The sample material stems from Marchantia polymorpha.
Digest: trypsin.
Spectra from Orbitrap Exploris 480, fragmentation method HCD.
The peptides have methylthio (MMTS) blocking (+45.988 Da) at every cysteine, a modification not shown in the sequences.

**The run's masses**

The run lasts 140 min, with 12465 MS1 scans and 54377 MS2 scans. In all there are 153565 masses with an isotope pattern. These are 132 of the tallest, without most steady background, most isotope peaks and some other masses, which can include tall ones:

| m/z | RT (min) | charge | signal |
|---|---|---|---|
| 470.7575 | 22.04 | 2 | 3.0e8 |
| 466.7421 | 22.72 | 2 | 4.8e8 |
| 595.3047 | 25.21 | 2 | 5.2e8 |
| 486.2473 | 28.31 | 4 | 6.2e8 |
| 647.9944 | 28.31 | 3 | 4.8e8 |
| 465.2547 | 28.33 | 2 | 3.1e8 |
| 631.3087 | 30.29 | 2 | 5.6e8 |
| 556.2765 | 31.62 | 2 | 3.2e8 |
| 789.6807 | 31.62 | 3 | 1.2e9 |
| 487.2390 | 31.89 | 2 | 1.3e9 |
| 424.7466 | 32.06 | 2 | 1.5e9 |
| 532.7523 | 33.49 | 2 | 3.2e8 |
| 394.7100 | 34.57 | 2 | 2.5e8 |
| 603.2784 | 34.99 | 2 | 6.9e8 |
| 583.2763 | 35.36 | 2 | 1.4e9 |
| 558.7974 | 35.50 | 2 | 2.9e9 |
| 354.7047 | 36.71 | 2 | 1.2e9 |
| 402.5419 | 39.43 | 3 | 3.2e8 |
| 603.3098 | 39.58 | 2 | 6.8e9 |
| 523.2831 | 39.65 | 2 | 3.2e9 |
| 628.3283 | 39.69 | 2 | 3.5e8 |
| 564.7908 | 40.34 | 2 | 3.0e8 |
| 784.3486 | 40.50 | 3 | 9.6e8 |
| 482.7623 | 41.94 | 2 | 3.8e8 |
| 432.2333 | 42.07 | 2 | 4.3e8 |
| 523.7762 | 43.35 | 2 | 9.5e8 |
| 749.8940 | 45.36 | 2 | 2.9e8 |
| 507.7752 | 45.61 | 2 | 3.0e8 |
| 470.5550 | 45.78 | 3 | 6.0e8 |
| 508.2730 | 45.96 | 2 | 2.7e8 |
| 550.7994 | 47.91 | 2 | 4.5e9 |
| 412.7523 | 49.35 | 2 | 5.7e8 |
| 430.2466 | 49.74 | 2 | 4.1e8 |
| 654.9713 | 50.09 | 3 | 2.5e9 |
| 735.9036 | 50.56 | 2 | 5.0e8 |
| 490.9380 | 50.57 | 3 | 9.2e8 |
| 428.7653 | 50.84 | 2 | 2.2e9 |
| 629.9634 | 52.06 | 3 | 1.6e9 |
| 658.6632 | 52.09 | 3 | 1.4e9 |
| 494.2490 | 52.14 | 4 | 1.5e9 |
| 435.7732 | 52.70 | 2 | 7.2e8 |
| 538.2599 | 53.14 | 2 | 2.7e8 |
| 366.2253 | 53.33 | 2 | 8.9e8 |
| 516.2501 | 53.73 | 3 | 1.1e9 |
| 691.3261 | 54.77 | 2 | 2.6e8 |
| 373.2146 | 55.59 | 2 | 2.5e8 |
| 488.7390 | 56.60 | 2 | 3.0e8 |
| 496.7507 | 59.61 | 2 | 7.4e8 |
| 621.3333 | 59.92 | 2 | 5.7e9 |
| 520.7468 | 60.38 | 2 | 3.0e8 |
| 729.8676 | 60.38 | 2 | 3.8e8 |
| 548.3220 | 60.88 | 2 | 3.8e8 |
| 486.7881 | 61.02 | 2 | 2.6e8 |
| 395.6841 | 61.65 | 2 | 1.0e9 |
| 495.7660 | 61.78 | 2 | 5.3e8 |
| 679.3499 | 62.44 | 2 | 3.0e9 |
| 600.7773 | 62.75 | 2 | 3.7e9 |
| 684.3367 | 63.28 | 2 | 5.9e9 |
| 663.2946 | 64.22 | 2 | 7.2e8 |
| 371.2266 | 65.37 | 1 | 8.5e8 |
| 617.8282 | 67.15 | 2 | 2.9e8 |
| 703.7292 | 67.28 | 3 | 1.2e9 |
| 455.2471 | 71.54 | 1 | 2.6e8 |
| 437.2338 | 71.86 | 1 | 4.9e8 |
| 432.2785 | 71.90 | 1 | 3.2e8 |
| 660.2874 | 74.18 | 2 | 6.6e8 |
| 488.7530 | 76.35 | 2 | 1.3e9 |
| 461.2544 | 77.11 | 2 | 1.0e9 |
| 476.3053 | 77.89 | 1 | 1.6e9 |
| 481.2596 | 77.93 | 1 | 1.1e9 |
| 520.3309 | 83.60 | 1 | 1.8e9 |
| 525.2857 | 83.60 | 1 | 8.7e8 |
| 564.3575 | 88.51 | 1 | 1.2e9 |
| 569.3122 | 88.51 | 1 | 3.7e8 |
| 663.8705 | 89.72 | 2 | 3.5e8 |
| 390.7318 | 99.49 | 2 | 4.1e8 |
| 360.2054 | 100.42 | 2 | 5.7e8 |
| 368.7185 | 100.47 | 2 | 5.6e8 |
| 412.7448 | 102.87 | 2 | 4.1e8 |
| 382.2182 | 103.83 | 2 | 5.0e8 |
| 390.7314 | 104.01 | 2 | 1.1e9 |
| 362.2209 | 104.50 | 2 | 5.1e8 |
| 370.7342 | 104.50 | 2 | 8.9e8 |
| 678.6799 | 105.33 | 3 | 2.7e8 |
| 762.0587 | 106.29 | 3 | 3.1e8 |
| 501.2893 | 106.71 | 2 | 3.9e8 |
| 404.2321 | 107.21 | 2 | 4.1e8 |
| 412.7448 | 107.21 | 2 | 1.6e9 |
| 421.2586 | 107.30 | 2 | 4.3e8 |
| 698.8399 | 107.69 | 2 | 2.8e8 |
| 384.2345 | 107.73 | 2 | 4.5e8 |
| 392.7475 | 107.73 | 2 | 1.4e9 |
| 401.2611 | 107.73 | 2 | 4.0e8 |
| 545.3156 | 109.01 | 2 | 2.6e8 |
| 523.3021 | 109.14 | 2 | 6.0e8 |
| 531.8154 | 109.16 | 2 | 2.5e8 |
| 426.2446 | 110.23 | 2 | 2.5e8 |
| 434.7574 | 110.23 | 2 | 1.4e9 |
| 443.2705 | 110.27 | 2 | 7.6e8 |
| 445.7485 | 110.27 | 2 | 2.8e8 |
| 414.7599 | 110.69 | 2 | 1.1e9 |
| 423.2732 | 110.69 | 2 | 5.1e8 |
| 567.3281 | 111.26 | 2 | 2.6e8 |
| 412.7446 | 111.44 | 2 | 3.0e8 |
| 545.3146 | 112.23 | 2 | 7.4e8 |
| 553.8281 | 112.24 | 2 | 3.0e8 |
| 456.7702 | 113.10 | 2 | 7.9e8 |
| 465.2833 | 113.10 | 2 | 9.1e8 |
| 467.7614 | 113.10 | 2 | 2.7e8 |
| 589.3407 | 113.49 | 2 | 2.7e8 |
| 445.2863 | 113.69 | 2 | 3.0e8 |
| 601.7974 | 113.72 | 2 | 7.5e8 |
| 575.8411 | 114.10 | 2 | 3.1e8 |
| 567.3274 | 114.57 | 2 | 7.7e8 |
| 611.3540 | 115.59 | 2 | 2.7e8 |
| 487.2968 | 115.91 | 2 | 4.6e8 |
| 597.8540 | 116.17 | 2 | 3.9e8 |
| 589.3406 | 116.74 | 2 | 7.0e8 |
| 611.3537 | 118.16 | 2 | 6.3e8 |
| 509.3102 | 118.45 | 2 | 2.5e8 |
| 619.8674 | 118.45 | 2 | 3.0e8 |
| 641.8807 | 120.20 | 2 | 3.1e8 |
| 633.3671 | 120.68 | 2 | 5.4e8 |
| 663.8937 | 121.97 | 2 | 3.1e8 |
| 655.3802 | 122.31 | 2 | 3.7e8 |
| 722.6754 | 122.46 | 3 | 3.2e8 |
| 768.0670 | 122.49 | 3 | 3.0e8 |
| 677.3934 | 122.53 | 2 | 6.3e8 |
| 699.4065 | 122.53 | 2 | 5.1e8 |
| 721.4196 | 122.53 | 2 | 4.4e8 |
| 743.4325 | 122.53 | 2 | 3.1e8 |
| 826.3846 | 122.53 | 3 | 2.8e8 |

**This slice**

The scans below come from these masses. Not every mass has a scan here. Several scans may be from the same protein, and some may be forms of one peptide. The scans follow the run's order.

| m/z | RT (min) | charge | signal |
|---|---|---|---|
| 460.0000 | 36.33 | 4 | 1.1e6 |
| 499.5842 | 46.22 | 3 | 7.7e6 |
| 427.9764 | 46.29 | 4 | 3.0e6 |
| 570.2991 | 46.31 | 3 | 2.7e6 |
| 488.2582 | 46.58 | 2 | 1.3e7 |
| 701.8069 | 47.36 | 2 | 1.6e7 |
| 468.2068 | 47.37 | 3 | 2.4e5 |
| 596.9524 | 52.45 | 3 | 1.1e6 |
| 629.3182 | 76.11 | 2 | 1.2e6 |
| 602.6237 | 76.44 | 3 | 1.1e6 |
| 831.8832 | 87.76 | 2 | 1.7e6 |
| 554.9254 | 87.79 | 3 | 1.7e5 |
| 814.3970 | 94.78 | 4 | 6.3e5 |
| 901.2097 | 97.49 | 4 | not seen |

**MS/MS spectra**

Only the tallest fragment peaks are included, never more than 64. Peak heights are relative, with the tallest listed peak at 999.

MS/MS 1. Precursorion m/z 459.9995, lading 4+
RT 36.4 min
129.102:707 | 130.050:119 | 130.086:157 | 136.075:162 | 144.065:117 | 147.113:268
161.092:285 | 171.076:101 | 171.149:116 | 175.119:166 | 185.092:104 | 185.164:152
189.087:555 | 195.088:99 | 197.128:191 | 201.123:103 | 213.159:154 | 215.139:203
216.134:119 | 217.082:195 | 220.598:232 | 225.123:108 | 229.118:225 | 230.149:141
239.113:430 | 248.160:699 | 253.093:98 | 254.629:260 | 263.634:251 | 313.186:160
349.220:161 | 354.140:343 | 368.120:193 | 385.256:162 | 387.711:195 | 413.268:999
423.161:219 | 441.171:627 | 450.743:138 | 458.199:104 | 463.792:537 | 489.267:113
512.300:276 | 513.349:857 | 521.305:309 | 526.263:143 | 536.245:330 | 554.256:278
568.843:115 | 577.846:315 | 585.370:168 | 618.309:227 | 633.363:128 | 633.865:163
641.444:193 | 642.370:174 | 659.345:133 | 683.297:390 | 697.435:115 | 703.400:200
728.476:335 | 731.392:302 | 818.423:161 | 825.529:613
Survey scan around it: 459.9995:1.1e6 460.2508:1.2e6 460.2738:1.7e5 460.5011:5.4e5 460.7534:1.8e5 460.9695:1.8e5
Peak annotations:
m/z 147.113: y1 +K
m/z 513.349: y4 +PLR
m/z 641.444: y5 +K
m/z 728.476: y6 +S
m/z 825.529: y7 +P
m/z 413.268: y7²⁺
m/z 463.792: y8²⁺ +T
m/z 521.305: y9²⁺ +D
m/z 577.846: y10²⁺ +L
m/z 642.370: y11²⁺ +E
m/z 239.113: b2 +TH
m/z 354.140: b3 +D
m/z 441.171: b4 +S
m/z 554.256: b5 +I
m/z 683.297: b6 +E
m/z 129.102: y1-H2O
m/z 130.086: y1-NH3
m/z 512.300: y9-H2O²⁺
m/z 568.843: y10-H2O²⁺
m/z 633.363: y11-H2O²⁺
m/z 423.161: b4-H2O
m/z 536.245: b5-H2O
m/z 526.263: a5
m/z 185.092: int(PS)
m/z 189.087: int(DT-CO)
m/z 201.123: int(SI)
m/z 216.134: int(SK)
m/z 217.082: int(DT)
m/z 229.118: int(LD)
m/z 253.093: int(HD)
m/z 313.186: int(PSK)
m/z 633.865: y11-H2O²⁺ iso1
Assignment: THDSIELDTPSKPLRK
Confidence in the match: 0.99
Protein: Uncharacterized protein (Mp_4g15120, A0AAF6BA33)

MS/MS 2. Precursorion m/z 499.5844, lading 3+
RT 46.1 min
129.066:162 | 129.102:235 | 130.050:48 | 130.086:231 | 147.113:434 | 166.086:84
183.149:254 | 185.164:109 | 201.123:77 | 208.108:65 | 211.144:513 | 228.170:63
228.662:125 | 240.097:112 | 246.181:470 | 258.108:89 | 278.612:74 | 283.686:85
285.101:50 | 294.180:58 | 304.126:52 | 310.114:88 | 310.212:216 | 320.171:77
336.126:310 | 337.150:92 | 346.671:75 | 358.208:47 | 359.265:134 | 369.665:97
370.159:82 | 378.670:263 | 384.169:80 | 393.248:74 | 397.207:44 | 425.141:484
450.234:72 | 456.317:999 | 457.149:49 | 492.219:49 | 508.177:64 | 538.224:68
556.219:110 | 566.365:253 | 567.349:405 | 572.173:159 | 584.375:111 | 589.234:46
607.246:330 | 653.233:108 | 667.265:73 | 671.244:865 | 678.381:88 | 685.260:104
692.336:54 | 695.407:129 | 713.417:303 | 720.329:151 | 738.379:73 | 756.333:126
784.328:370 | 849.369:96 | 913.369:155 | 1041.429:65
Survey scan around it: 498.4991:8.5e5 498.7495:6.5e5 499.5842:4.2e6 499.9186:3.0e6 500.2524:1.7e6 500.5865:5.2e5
Peak annotations:
m/z 147.113: y1 +K
m/z 246.181: y2 +V
m/z 359.265: y3 +L
m/z 456.317: y4 +P
m/z 228.662: y4²⁺
m/z 584.375: y5 +Q
m/z 713.417: y6 +E
m/z 384.169: b3 +VM(+15.99)H
m/z 556.219: b5 +GD
m/z 278.612: b5²⁺
m/z 671.244: b6 +D
m/z 336.126: b6²⁺
m/z 784.328: b7 +L
m/z 913.369: b8 +E
m/z 1041.429: b9 +Q
m/z 129.102: y1-H2O
m/z 130.086: y1-NH3
m/z 228.170: y2-H2O
m/z 567.349: y5-NH3
m/z 695.407: y6-H2O
m/z 320.171: b3-CH4SO
m/z 492.219: b5-CH4SO
m/z 607.246: b6-CH4SO
m/z 653.233: b6-H2O
m/z 720.329: b7-CH4SO
m/z 849.369: b8-CH4SO
m/z 756.333: a7
m/z 183.149: int(PL-CO)
m/z 211.144: int(PL)
m/z 240.097: int(EQ-H2O)
m/z 258.108: int(EQ)
m/z 285.101: int(M(+15.99)H)
m/z 310.114: int(HGD)
m/z 310.212: int(PLV)
m/z 425.141: int(HGDD)
m/z 457.149: int(M(+15.99)HGD)
Assignment: VM(+15.99)HGDDLEQPLVK
Confidence in the match: 0.99
Protein: Uncharacterized protein (Mp_4g15120, A0AAF6BA33)

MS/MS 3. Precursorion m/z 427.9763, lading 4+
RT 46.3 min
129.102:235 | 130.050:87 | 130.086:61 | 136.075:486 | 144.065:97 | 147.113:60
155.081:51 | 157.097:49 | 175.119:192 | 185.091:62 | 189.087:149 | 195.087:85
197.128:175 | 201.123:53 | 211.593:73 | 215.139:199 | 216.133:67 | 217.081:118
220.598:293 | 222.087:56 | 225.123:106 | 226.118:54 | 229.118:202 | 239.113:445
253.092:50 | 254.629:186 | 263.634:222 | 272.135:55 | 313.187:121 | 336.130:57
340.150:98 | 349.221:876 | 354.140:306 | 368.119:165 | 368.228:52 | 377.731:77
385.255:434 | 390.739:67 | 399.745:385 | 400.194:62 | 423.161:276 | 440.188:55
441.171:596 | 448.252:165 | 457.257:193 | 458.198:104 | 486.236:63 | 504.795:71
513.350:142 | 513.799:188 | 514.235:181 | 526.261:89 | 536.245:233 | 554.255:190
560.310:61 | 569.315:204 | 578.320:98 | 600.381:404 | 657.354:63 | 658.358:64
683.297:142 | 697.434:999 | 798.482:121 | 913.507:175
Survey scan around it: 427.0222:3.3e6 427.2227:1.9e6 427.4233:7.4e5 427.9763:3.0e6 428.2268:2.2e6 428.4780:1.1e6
Compared with scan 1, this peptide measures about 128.09 Da lighter. The peaks in common include that scan's b2, b3, b4, b5 and b6. Moved by the same mass, divided by the ion's charge: scan 1's y4 to 385.255 (y3 here), y5 to 513.350 (y4 here), y6 to 600.381 (y5 here), y7 to 697.434 (y6 here), y7²⁺ to 349.221 (y6²⁺ here).
Peak annotations:
m/z 175.119: y1 +R
m/z 385.255: y3 +PL
m/z 513.350: y4 +K
m/z 600.381: y5 +S
m/z 697.434: y6 +P
m/z 349.221: y6²⁺
m/z 798.482: y7 +T
m/z 399.745: y7²⁺
m/z 913.507: y8 +D
m/z 457.257: y8²⁺
m/z 513.799: y9²⁺ +L
m/z 578.320: y10²⁺ +E
m/z 239.113: b2 +TH
m/z 354.140: b3 +D
m/z 441.171: b4 +S
m/z 554.255: b5 +I
m/z 683.297: b6 +E
m/z 368.228: y3-NH3
m/z 390.739: y7-H2O²⁺
m/z 448.252: y8-H2O²⁺
m/z 504.795: y9-H2O²⁺
m/z 569.315: y10-H2O²⁺
m/z 336.130: b3-H2O
m/z 423.161: b4-H2O
m/z 536.245: b5-H2O
m/z 526.261: a5
m/z 157.097: int(PS-CO)
m/z 185.091: int(PS)
m/z 189.087: int(DT-CO)
m/z 201.123: int(SI)
m/z 216.133: int(SK)
m/z 217.081: int(DT)
m/z 229.118: int(LD)
m/z 253.092: int(HD)
m/z 313.187: int(PSK)
Assignment: THDSIELDTPSKPLR
Confidence in the match: 0.99
Protein: Uncharacterized protein (Mp_4g15120, A0AAF6BA33)

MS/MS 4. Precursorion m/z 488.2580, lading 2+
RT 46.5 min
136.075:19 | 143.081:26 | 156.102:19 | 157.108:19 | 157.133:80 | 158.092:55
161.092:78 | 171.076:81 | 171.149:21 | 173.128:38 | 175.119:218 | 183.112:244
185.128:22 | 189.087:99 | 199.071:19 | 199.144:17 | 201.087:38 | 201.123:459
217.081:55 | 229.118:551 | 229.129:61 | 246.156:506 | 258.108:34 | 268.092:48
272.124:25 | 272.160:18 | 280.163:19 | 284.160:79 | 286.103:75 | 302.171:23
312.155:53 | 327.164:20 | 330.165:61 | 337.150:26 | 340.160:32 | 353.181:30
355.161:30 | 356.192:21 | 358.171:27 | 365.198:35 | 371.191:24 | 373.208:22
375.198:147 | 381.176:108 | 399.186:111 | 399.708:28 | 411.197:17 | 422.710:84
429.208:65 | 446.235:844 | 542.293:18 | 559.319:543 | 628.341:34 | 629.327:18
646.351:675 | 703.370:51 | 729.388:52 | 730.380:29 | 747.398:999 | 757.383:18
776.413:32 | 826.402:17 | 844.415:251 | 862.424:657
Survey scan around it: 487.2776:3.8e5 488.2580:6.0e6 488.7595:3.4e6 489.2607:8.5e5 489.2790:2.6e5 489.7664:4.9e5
Peak annotations:
m/z 175.119: y1 +R
m/z 246.156: y2 +A
m/z 375.198: y3 +E
m/z 446.235: y4 +A
m/z 559.319: y5 +I
m/z 280.163: y5²⁺
m/z 646.351: y6 +S
m/z 747.398: y7 +T
m/z 862.424: y8 +D
m/z 229.118: b2 +LD
m/z 330.165: b3 +T
m/z 157.108: y1-H2O
m/z 158.092: y1-NH3
m/z 229.129: y2-NH3
m/z 358.171: y3-NH3
m/z 429.208: y4-NH3
m/z 542.293: y5-NH3
m/z 628.341: y6-H2O
m/z 629.327: y6-NH3
m/z 729.388: y7-H2O
m/z 365.198: y7-H2O²⁺
m/z 844.415: y8-H2O
m/z 422.710: y8-H2O²⁺
m/z 312.155: b3-H2O
m/z 399.186: b4-H2O
m/z 201.123: a2
m/z 302.171: a3
m/z 157.133: int(IA-CO)
m/z 161.092: int(TS-CO)
m/z 171.076: int(TS-H2O)
m/z 185.128: int(IA)
m/z 189.087: int(TS)
m/z 199.071: int(DT-H2O)
m/z 201.087: int(AE)
m/z 217.081: int(DT)
m/z 272.124: int(AEA)
m/z 272.160: int(SIA)
m/z 373.208: int(TSIA)
Assignment: LDTSIAEAR
Confidence in the match: 0.99
Protein: Uncharacterized protein (Mp_4g15120, A0AAF6BA33)

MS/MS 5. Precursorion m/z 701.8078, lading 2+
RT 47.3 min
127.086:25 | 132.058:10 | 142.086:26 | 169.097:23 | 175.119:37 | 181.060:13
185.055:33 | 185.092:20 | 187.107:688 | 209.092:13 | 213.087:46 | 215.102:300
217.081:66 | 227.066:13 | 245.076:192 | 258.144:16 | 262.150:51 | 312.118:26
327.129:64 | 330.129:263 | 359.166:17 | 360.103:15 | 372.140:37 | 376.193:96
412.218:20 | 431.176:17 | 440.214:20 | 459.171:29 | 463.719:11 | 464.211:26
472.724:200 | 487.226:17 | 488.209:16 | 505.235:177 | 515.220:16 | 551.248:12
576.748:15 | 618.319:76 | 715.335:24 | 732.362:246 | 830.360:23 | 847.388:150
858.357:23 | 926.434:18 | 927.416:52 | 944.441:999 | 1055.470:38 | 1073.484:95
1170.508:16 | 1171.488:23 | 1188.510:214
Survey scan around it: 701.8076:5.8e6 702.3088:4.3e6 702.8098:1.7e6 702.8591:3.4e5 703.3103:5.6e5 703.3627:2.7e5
Peak annotations:
m/z 175.119: y1 +R
m/z 262.150: y2 +S
m/z 376.193: y3 +N
m/z 505.235: y4 +E
m/z 618.319: y5 +I
m/z 732.362: y6 +N
m/z 847.388: y7 +D
m/z 944.441: y8 +P
m/z 472.724: y8²⁺
m/z 1073.484: y9 +E
m/z 1188.510: y10 +D
m/z 215.102: b2 +DV
m/z 330.129: b3 +D
m/z 459.171: b4 +E
m/z 359.166: y3-NH3
m/z 487.226: y4-H2O
m/z 488.209: y4-NH3
m/z 715.335: y6-NH3
m/z 830.360: y7-NH3
m/z 926.434: y8-H2O
m/z 927.416: y8-NH3
m/z 463.719: y8-H2O²⁺
m/z 464.211: y8-NH3²⁺
m/z 1055.470: y9-H2O
m/z 1170.508: y10-H2O
m/z 1171.488: y10-NH3
m/z 312.118: b3-H2O
m/z 187.107: a2
m/z 431.176: a4
m/z 185.092: int(PD-CO)
m/z 213.087: int(PD)
m/z 217.081: int(DE-CO)
m/z 227.066: int(DE-H2O)
m/z 245.076: int(DE)
m/z 327.129: int(PDN)
m/z 440.214: int(PDNI)
Assignment: DVDEPDNIENSR
Confidence in the match: 0.99
Protein: Uncharacterized protein (Mp_4g15120, A0AAF6BA33)

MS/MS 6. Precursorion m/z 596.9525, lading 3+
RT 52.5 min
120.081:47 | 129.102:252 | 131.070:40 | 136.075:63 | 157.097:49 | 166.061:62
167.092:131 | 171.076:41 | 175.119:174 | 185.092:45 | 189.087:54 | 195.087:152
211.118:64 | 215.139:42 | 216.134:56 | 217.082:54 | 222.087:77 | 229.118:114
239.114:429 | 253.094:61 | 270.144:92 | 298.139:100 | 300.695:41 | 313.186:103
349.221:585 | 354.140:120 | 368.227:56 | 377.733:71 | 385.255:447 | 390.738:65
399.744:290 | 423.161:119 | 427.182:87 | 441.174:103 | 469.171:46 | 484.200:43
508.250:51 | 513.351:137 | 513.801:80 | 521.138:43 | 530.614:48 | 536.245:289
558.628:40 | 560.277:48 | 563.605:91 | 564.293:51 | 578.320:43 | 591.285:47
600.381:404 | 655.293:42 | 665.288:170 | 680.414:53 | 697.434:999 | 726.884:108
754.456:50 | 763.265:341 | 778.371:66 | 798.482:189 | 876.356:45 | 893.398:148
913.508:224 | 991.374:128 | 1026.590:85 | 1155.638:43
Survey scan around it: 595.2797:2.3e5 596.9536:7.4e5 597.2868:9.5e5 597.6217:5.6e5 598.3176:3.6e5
Against scan 3, the neutral mass is about 79.96 Da heavier. Shared peaks include scan 3's y5, y6, y6²⁺, y7, y7²⁺, y8, y9²⁺ and y10²⁺. Shifted by that mass: scan 3's b4 to 521.138, b6 to 763.265.
Peak annotations:
m/z 175.119: y1 +R
m/z 385.255: y3 +PL
m/z 513.351: y4 +K
m/z 600.381: y5 +S
m/z 300.695: y5²⁺
m/z 697.434: y6 +P
m/z 349.221: y6²⁺
m/z 798.482: y7 +T
m/z 399.744: y7²⁺
m/z 913.508: y8 +D
m/z 1026.590: y9 +L
m/z 513.801: y9²⁺
m/z 1155.638: y10 +E
m/z 578.320: y10²⁺
m/z 239.114: b2 +TH
m/z 354.140: b3 +D
m/z 521.138: b4 +S(+79.97)
m/z 763.265: b6 +IE
m/z 876.356: b7 +L
m/z 991.374: b8 +D
m/z 368.227: y3-NH3
m/z 680.414: y6-NH3
m/z 390.738: y7-H2O²⁺
m/z 726.884: y13-H3PO4²⁺
m/z 423.161: b4-H3PO4
m/z 536.245: b5-H3PO4
m/z 665.288: b6-H3PO4
m/z 778.371: b7-H3PO4
m/z 893.398: b8-H3PO4
m/z 211.118: a2
m/z 564.293: parent-H3PO4³⁺
m/z 591.285: parent-NH3³⁺
m/z 157.097: int(PS-CO)
m/z 185.092: int(PS)
m/z 189.087: int(DT-CO)
m/z 216.134: int(SK)
m/z 217.082: int(DT)
m/z 229.118: int(LD)
m/z 253.094: int(HD)
m/z 313.186: int(PSK)
Assignment: THDS(+79.97)IELDTPSKPLR
Confidence in the match: 0.99
Protein: Uncharacterized protein (Mp_4g15120, A0AAF6BA33)

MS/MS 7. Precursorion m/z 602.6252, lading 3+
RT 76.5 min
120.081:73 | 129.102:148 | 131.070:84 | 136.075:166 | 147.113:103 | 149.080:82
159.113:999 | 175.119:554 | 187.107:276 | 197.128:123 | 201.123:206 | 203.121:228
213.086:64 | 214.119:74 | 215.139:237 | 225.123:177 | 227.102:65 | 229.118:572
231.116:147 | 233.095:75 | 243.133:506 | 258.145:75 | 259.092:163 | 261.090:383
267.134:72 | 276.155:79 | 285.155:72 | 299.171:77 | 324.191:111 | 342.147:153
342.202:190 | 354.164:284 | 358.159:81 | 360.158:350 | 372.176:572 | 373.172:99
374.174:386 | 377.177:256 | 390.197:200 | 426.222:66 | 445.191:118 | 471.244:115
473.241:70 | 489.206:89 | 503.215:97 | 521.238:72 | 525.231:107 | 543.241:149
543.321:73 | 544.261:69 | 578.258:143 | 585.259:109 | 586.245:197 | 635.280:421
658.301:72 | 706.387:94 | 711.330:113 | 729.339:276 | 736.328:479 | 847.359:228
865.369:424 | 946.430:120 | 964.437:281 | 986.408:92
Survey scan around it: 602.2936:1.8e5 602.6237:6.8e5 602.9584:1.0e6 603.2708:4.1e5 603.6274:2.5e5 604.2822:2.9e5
Peak annotations:
m/z 147.113: y1 +K
m/z 276.155: y2 +E
m/z 390.197: y3 +N
m/z 521.238: y4 +M
m/z 578.258: y5 +G
m/z 635.280: y6 +G
m/z 736.328: y7 +T
m/z 865.369: y8 +E
m/z 964.437: y9 +V
m/z 187.107: b2 +SV
m/z 445.191: b4 +EE
m/z 544.261: b5 +V
m/z 658.301: b6 +N
m/z 729.339: b7 +A
m/z 129.102: y1-H2O
m/z 258.145: y2-H2O
m/z 373.172: y3-NH3
m/z 360.158: y7-NH3²⁺
m/z 847.359: y8-H2O
m/z 946.430: y9-H2O
m/z 711.330: b7-H2O
m/z 159.113: a2
m/z 285.155: int(VNA)
m/z 299.171: int(NAL)
m/z 324.191: int(LVE-H2O)
m/z 342.202: int(LVE)
m/z 358.159: int(VEE)
Assignment: SVEEVNALVETGGMNEK
Confidence in the match: 0.99
Protein: Uncharacterized protein (Mp_4g15120, A0AAF6BA33)

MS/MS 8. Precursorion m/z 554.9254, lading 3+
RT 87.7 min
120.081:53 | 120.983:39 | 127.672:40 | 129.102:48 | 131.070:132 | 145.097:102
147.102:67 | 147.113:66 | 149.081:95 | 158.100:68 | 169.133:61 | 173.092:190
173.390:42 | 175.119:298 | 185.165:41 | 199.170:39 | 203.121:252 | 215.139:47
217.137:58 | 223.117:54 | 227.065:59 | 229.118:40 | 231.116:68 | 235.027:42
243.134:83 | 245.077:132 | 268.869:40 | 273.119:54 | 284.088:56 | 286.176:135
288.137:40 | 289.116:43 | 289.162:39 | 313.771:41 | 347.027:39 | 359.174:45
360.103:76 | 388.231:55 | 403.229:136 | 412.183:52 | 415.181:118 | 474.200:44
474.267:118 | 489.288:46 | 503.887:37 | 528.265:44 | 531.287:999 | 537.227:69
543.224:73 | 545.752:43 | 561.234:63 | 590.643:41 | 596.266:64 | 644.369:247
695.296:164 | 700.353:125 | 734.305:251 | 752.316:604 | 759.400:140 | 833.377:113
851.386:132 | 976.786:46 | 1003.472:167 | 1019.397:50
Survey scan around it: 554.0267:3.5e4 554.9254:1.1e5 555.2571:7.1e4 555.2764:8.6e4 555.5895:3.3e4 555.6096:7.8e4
Peak annotations:
m/z 175.119: y1 +R
m/z 403.229: y3 +LD
m/z 474.267: y4 +A
m/z 531.287: y5 +G
m/z 644.369: y6 +L
m/z 759.400: y7 +D
m/z 1003.472: y9 +DE
m/z 231.116: b2 +MV
m/z 288.137: b3 +G
m/z 359.174: b4 +A
m/z 474.200: b5 +D
m/z 561.234: b6 +S
m/z 1019.397: b10
m/z 273.119: y2-NH3
m/z 543.224: b6-H2O
m/z 203.121: a2
m/z 227.065: int(DE-H2O)
m/z 229.118: int(DL)
m/z 245.077: int(DE)
m/z 360.103: int(DED)
m/z 415.181: int(EDLG)
Assignment: MVGADSVDEDLGALDR
Confidence in the match: 0.99
Protein: Uncharacterized protein (Mp_4g15120, A0AAF6BA33)
Further peaks fit a co-eluting peptide: TAIIEGDIVGGTCVNR, charge 3, m/z 555.27; its peaks: b2 173.092, b3 286.176, y2 289.162, y3 388.231, y4 537.227, y6 695.296, b7 700.353, y7 752.316, y8 851.386

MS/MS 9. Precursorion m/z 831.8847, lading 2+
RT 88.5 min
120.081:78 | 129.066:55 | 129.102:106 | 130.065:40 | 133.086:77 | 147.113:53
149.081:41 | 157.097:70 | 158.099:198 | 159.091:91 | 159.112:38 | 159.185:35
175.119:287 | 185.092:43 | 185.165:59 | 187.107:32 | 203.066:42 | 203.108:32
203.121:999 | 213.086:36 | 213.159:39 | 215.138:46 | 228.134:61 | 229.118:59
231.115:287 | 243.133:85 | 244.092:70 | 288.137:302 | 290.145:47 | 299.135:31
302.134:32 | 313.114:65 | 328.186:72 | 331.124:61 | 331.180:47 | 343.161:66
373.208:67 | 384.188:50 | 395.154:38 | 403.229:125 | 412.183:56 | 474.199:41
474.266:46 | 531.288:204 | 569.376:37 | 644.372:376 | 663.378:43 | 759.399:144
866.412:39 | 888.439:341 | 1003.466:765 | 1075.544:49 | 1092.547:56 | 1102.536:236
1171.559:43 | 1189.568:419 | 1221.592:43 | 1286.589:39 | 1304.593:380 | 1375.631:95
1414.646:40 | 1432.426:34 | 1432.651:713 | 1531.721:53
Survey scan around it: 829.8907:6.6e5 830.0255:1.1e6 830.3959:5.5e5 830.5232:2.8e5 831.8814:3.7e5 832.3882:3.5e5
The same neutral mass as scan 8, at another charge. The peaks in common include scan 8's b5, y1, y3, y4, y5, y6, y7 and y9.
Peak annotations:
m/z 175.119: y1 +R
m/z 290.145: y2 +D
m/z 403.229: y3 +L
m/z 474.266: y4 +A
m/z 531.288: y5 +G
m/z 644.372: y6 +L
m/z 759.399: y7 +D
m/z 888.439: y8 +E
m/z 1003.466: y9 +D
m/z 1102.536: y10 +V
m/z 1189.568: y11 +S
m/z 1304.593: y12 +D
m/z 1375.631: y13 +A
m/z 1432.651: y14 +G
m/z 1531.721: y15 +V
m/z 231.115: b2 +MV
m/z 288.137: b3 +G
m/z 474.199: b5 +AD
m/z 1171.559: y11-H2O
m/z 1286.589: y12-H2O
m/z 1414.646: y14-H2O
m/z 203.121: a2
m/z 129.066: int(GA)
m/z 129.102: int(VG-CO)
m/z 157.097: int(VG)
m/z 159.112: int(SV-CO)
m/z 187.107: int(SV)
m/z 203.066: int(DS)
m/z 228.134: int(VGA)
m/z 229.118: int(DL)
m/z 244.092: int(GAD)
m/z 302.134: int(DSV)
m/z 331.124: int(GADS)
m/z 343.161: int(VGAD)
Assignment: MVGADSVDEDLGALDR
Confidence in the match: 0.99
Protein: Uncharacterized protein (Mp_4g15120, A0AAF6BA33)

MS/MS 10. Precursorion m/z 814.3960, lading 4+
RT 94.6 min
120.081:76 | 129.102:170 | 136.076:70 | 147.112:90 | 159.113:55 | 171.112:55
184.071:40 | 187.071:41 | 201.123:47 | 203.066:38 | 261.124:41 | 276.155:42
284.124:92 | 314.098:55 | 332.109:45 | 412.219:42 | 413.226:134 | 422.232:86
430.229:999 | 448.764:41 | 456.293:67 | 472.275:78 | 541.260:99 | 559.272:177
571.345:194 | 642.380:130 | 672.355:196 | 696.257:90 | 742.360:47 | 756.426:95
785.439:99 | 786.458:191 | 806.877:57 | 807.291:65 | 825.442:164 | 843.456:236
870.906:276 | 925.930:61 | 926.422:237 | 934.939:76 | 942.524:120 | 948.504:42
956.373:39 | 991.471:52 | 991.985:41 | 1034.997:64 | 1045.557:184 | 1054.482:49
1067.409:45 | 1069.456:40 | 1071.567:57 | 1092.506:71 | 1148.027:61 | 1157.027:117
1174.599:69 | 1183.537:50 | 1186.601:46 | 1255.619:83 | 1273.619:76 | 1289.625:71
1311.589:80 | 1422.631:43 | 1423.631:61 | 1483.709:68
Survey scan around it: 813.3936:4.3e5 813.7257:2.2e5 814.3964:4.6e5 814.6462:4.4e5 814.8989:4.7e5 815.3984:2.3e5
Peak annotations:
m/z 147.112: y1 +K
m/z 276.155: y2 +E
m/z 430.229: y4 +PG
m/z 559.272: y5 +E
m/z 672.355: y6 +I
m/z 785.439: y7 +I
m/z 948.504: y8 +Y
m/z 1045.557: y9 +P
m/z 1174.599: y10 +E
m/z 1289.625: y11 +D
m/z 1483.709: y13 +GH
m/z 742.360: y13²⁺
m/z 806.877: y14²⁺ +E
m/z 870.906: y16²⁺ +GA
m/z 934.939: y17²⁺ +Q
m/z 991.471: y18²⁺ +L
m/z 1034.997: y19²⁺ +S
m/z 1092.506: y20²⁺ +D
m/z 1157.027: y21²⁺ +E
m/z 472.275: b4
m/z 571.345: b5 +V
m/z 642.380: b6 +A
m/z 756.426: b7 +N
m/z 843.456: b8 +S
m/z 422.232: b8²⁺
m/z 942.524: b9 +V
m/z 1071.567: b10 +E
m/z 1186.601: b11 +D
m/z 1273.619: b12 +S
m/z 129.102: y1-H2O
m/z 412.219: y4-H2O
m/z 541.260: y5-H2O
m/z 925.930: y17-H2O²⁺
m/z 926.422: y17-NH3²⁺
m/z 1148.027: y21-H2O²⁺
m/z 825.442: b8-H2O
m/z 413.226: b8-H2O²⁺
m/z 1255.619: b12-H2O
m/z 171.112: int(VA)
m/z 187.071: int(EG)
m/z 201.123: int(SL)
m/z 203.066: int(DS)
m/z 261.124: int(PY)
m/z 284.124: int(EPG)
m/z 314.098: int(EDS-H2O)
m/z 332.109: int(EDS)
m/z 136.076: immonium Y
Assignment: KTEIVANSVEDSLQGAEGHDEPYIIEPGEK
Confidence in the match: 0.99
Protein: Uncharacterized protein (Mp_4g15120, A0AAF6BA33)

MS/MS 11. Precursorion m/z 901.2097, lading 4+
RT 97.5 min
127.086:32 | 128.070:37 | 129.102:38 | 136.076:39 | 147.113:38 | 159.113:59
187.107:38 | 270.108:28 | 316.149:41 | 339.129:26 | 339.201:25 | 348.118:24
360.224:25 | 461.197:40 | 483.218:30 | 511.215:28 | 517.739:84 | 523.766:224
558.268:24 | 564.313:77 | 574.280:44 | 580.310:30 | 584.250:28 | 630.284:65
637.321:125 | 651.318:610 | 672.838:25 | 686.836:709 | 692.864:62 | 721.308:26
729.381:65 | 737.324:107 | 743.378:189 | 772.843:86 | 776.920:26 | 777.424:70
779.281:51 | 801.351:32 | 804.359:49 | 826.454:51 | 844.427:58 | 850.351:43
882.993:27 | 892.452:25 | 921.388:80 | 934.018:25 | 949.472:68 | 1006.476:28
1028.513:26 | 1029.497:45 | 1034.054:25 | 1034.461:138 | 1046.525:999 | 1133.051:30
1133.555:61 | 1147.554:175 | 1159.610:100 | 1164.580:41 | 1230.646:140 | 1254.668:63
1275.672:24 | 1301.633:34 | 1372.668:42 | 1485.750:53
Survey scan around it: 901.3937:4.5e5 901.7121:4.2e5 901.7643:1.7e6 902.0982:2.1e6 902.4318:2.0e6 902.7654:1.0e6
Peak annotations:
m/z 147.113: y1 +K
m/z 1254.668: y11
m/z 776.920: y14²⁺ +QAV
m/z 826.454: y15²⁺ +V
m/z 882.993: y16²⁺ +I
m/z 1034.054: y19²⁺ +NST
m/z 1275.672: y24²⁺
m/z 129.102: y1-H2O
m/z 270.108: b3-H2O
Assignment: ESASVQAEHLPESGLNSTIVQAVPERPISDALEK
Confidence in the match: 0.60
Alternatives: other 0.40
Protein: Uncharacterized protein (Mp_4g15120, A0AAF6BA33), if the peptide is right

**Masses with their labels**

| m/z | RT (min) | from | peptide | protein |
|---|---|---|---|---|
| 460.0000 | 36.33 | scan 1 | THDSIELDTPSKPLRK | Uncharacterized protein (A0AAF6BA33) |
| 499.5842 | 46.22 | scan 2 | VM(+15.99)HGDDLEQPLVK | Uncharacterized protein (A0AAF6BA33) |
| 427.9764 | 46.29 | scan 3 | THDSIELDTPSKPLR | Uncharacterized protein (A0AAF6BA33) |
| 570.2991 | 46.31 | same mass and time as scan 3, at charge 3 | THDSIELDTPSKPLR | Uncharacterized protein (A0AAF6BA33) |
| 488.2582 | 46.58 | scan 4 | LDTSIAEAR | Uncharacterized protein (A0AAF6BA33) |
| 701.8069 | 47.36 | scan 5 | DVDEPDNIENSR | Uncharacterized protein (A0AAF6BA33) |
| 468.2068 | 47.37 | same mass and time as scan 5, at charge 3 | DVDEPDNIENSR | Uncharacterized protein (A0AAF6BA33) |
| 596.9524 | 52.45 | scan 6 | THDS(+79.97)IELDTPSKPLR | Uncharacterized protein (A0AAF6BA33) |
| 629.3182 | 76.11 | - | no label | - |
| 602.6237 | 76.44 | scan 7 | SVEEVNALVETGGMNEK | Uncharacterized protein (A0AAF6BA33) |
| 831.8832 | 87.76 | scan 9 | MVGADSVDEDLGALDR | Uncharacterized protein (A0AAF6BA33) |
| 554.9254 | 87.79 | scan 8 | MVGADSVDEDLGALDR | Uncharacterized protein (A0AAF6BA33) |
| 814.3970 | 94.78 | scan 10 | KTEIVANSVEDSLQGAEGHDEPYIIEPGEK | Uncharacterized protein (A0AAF6BA33) |
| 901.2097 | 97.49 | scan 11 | ESASVQAEHLPESGLNSTIVQAVPERPISDALEK (uncertain) | Uncharacterized protein (A0AAF6BA33), if the peptide is right |

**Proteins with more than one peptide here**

- Scans 1, 2, 3, 4, 5, 6, 7, 8, 9 and 10: 8 peptides of Uncharacterized protein (Mp_4g15120, A0AAF6BA33). These scans cover residues 774-794, 847-876, 879-910 and 948-977 of its 1483 residues. Scan 11 may belong here too.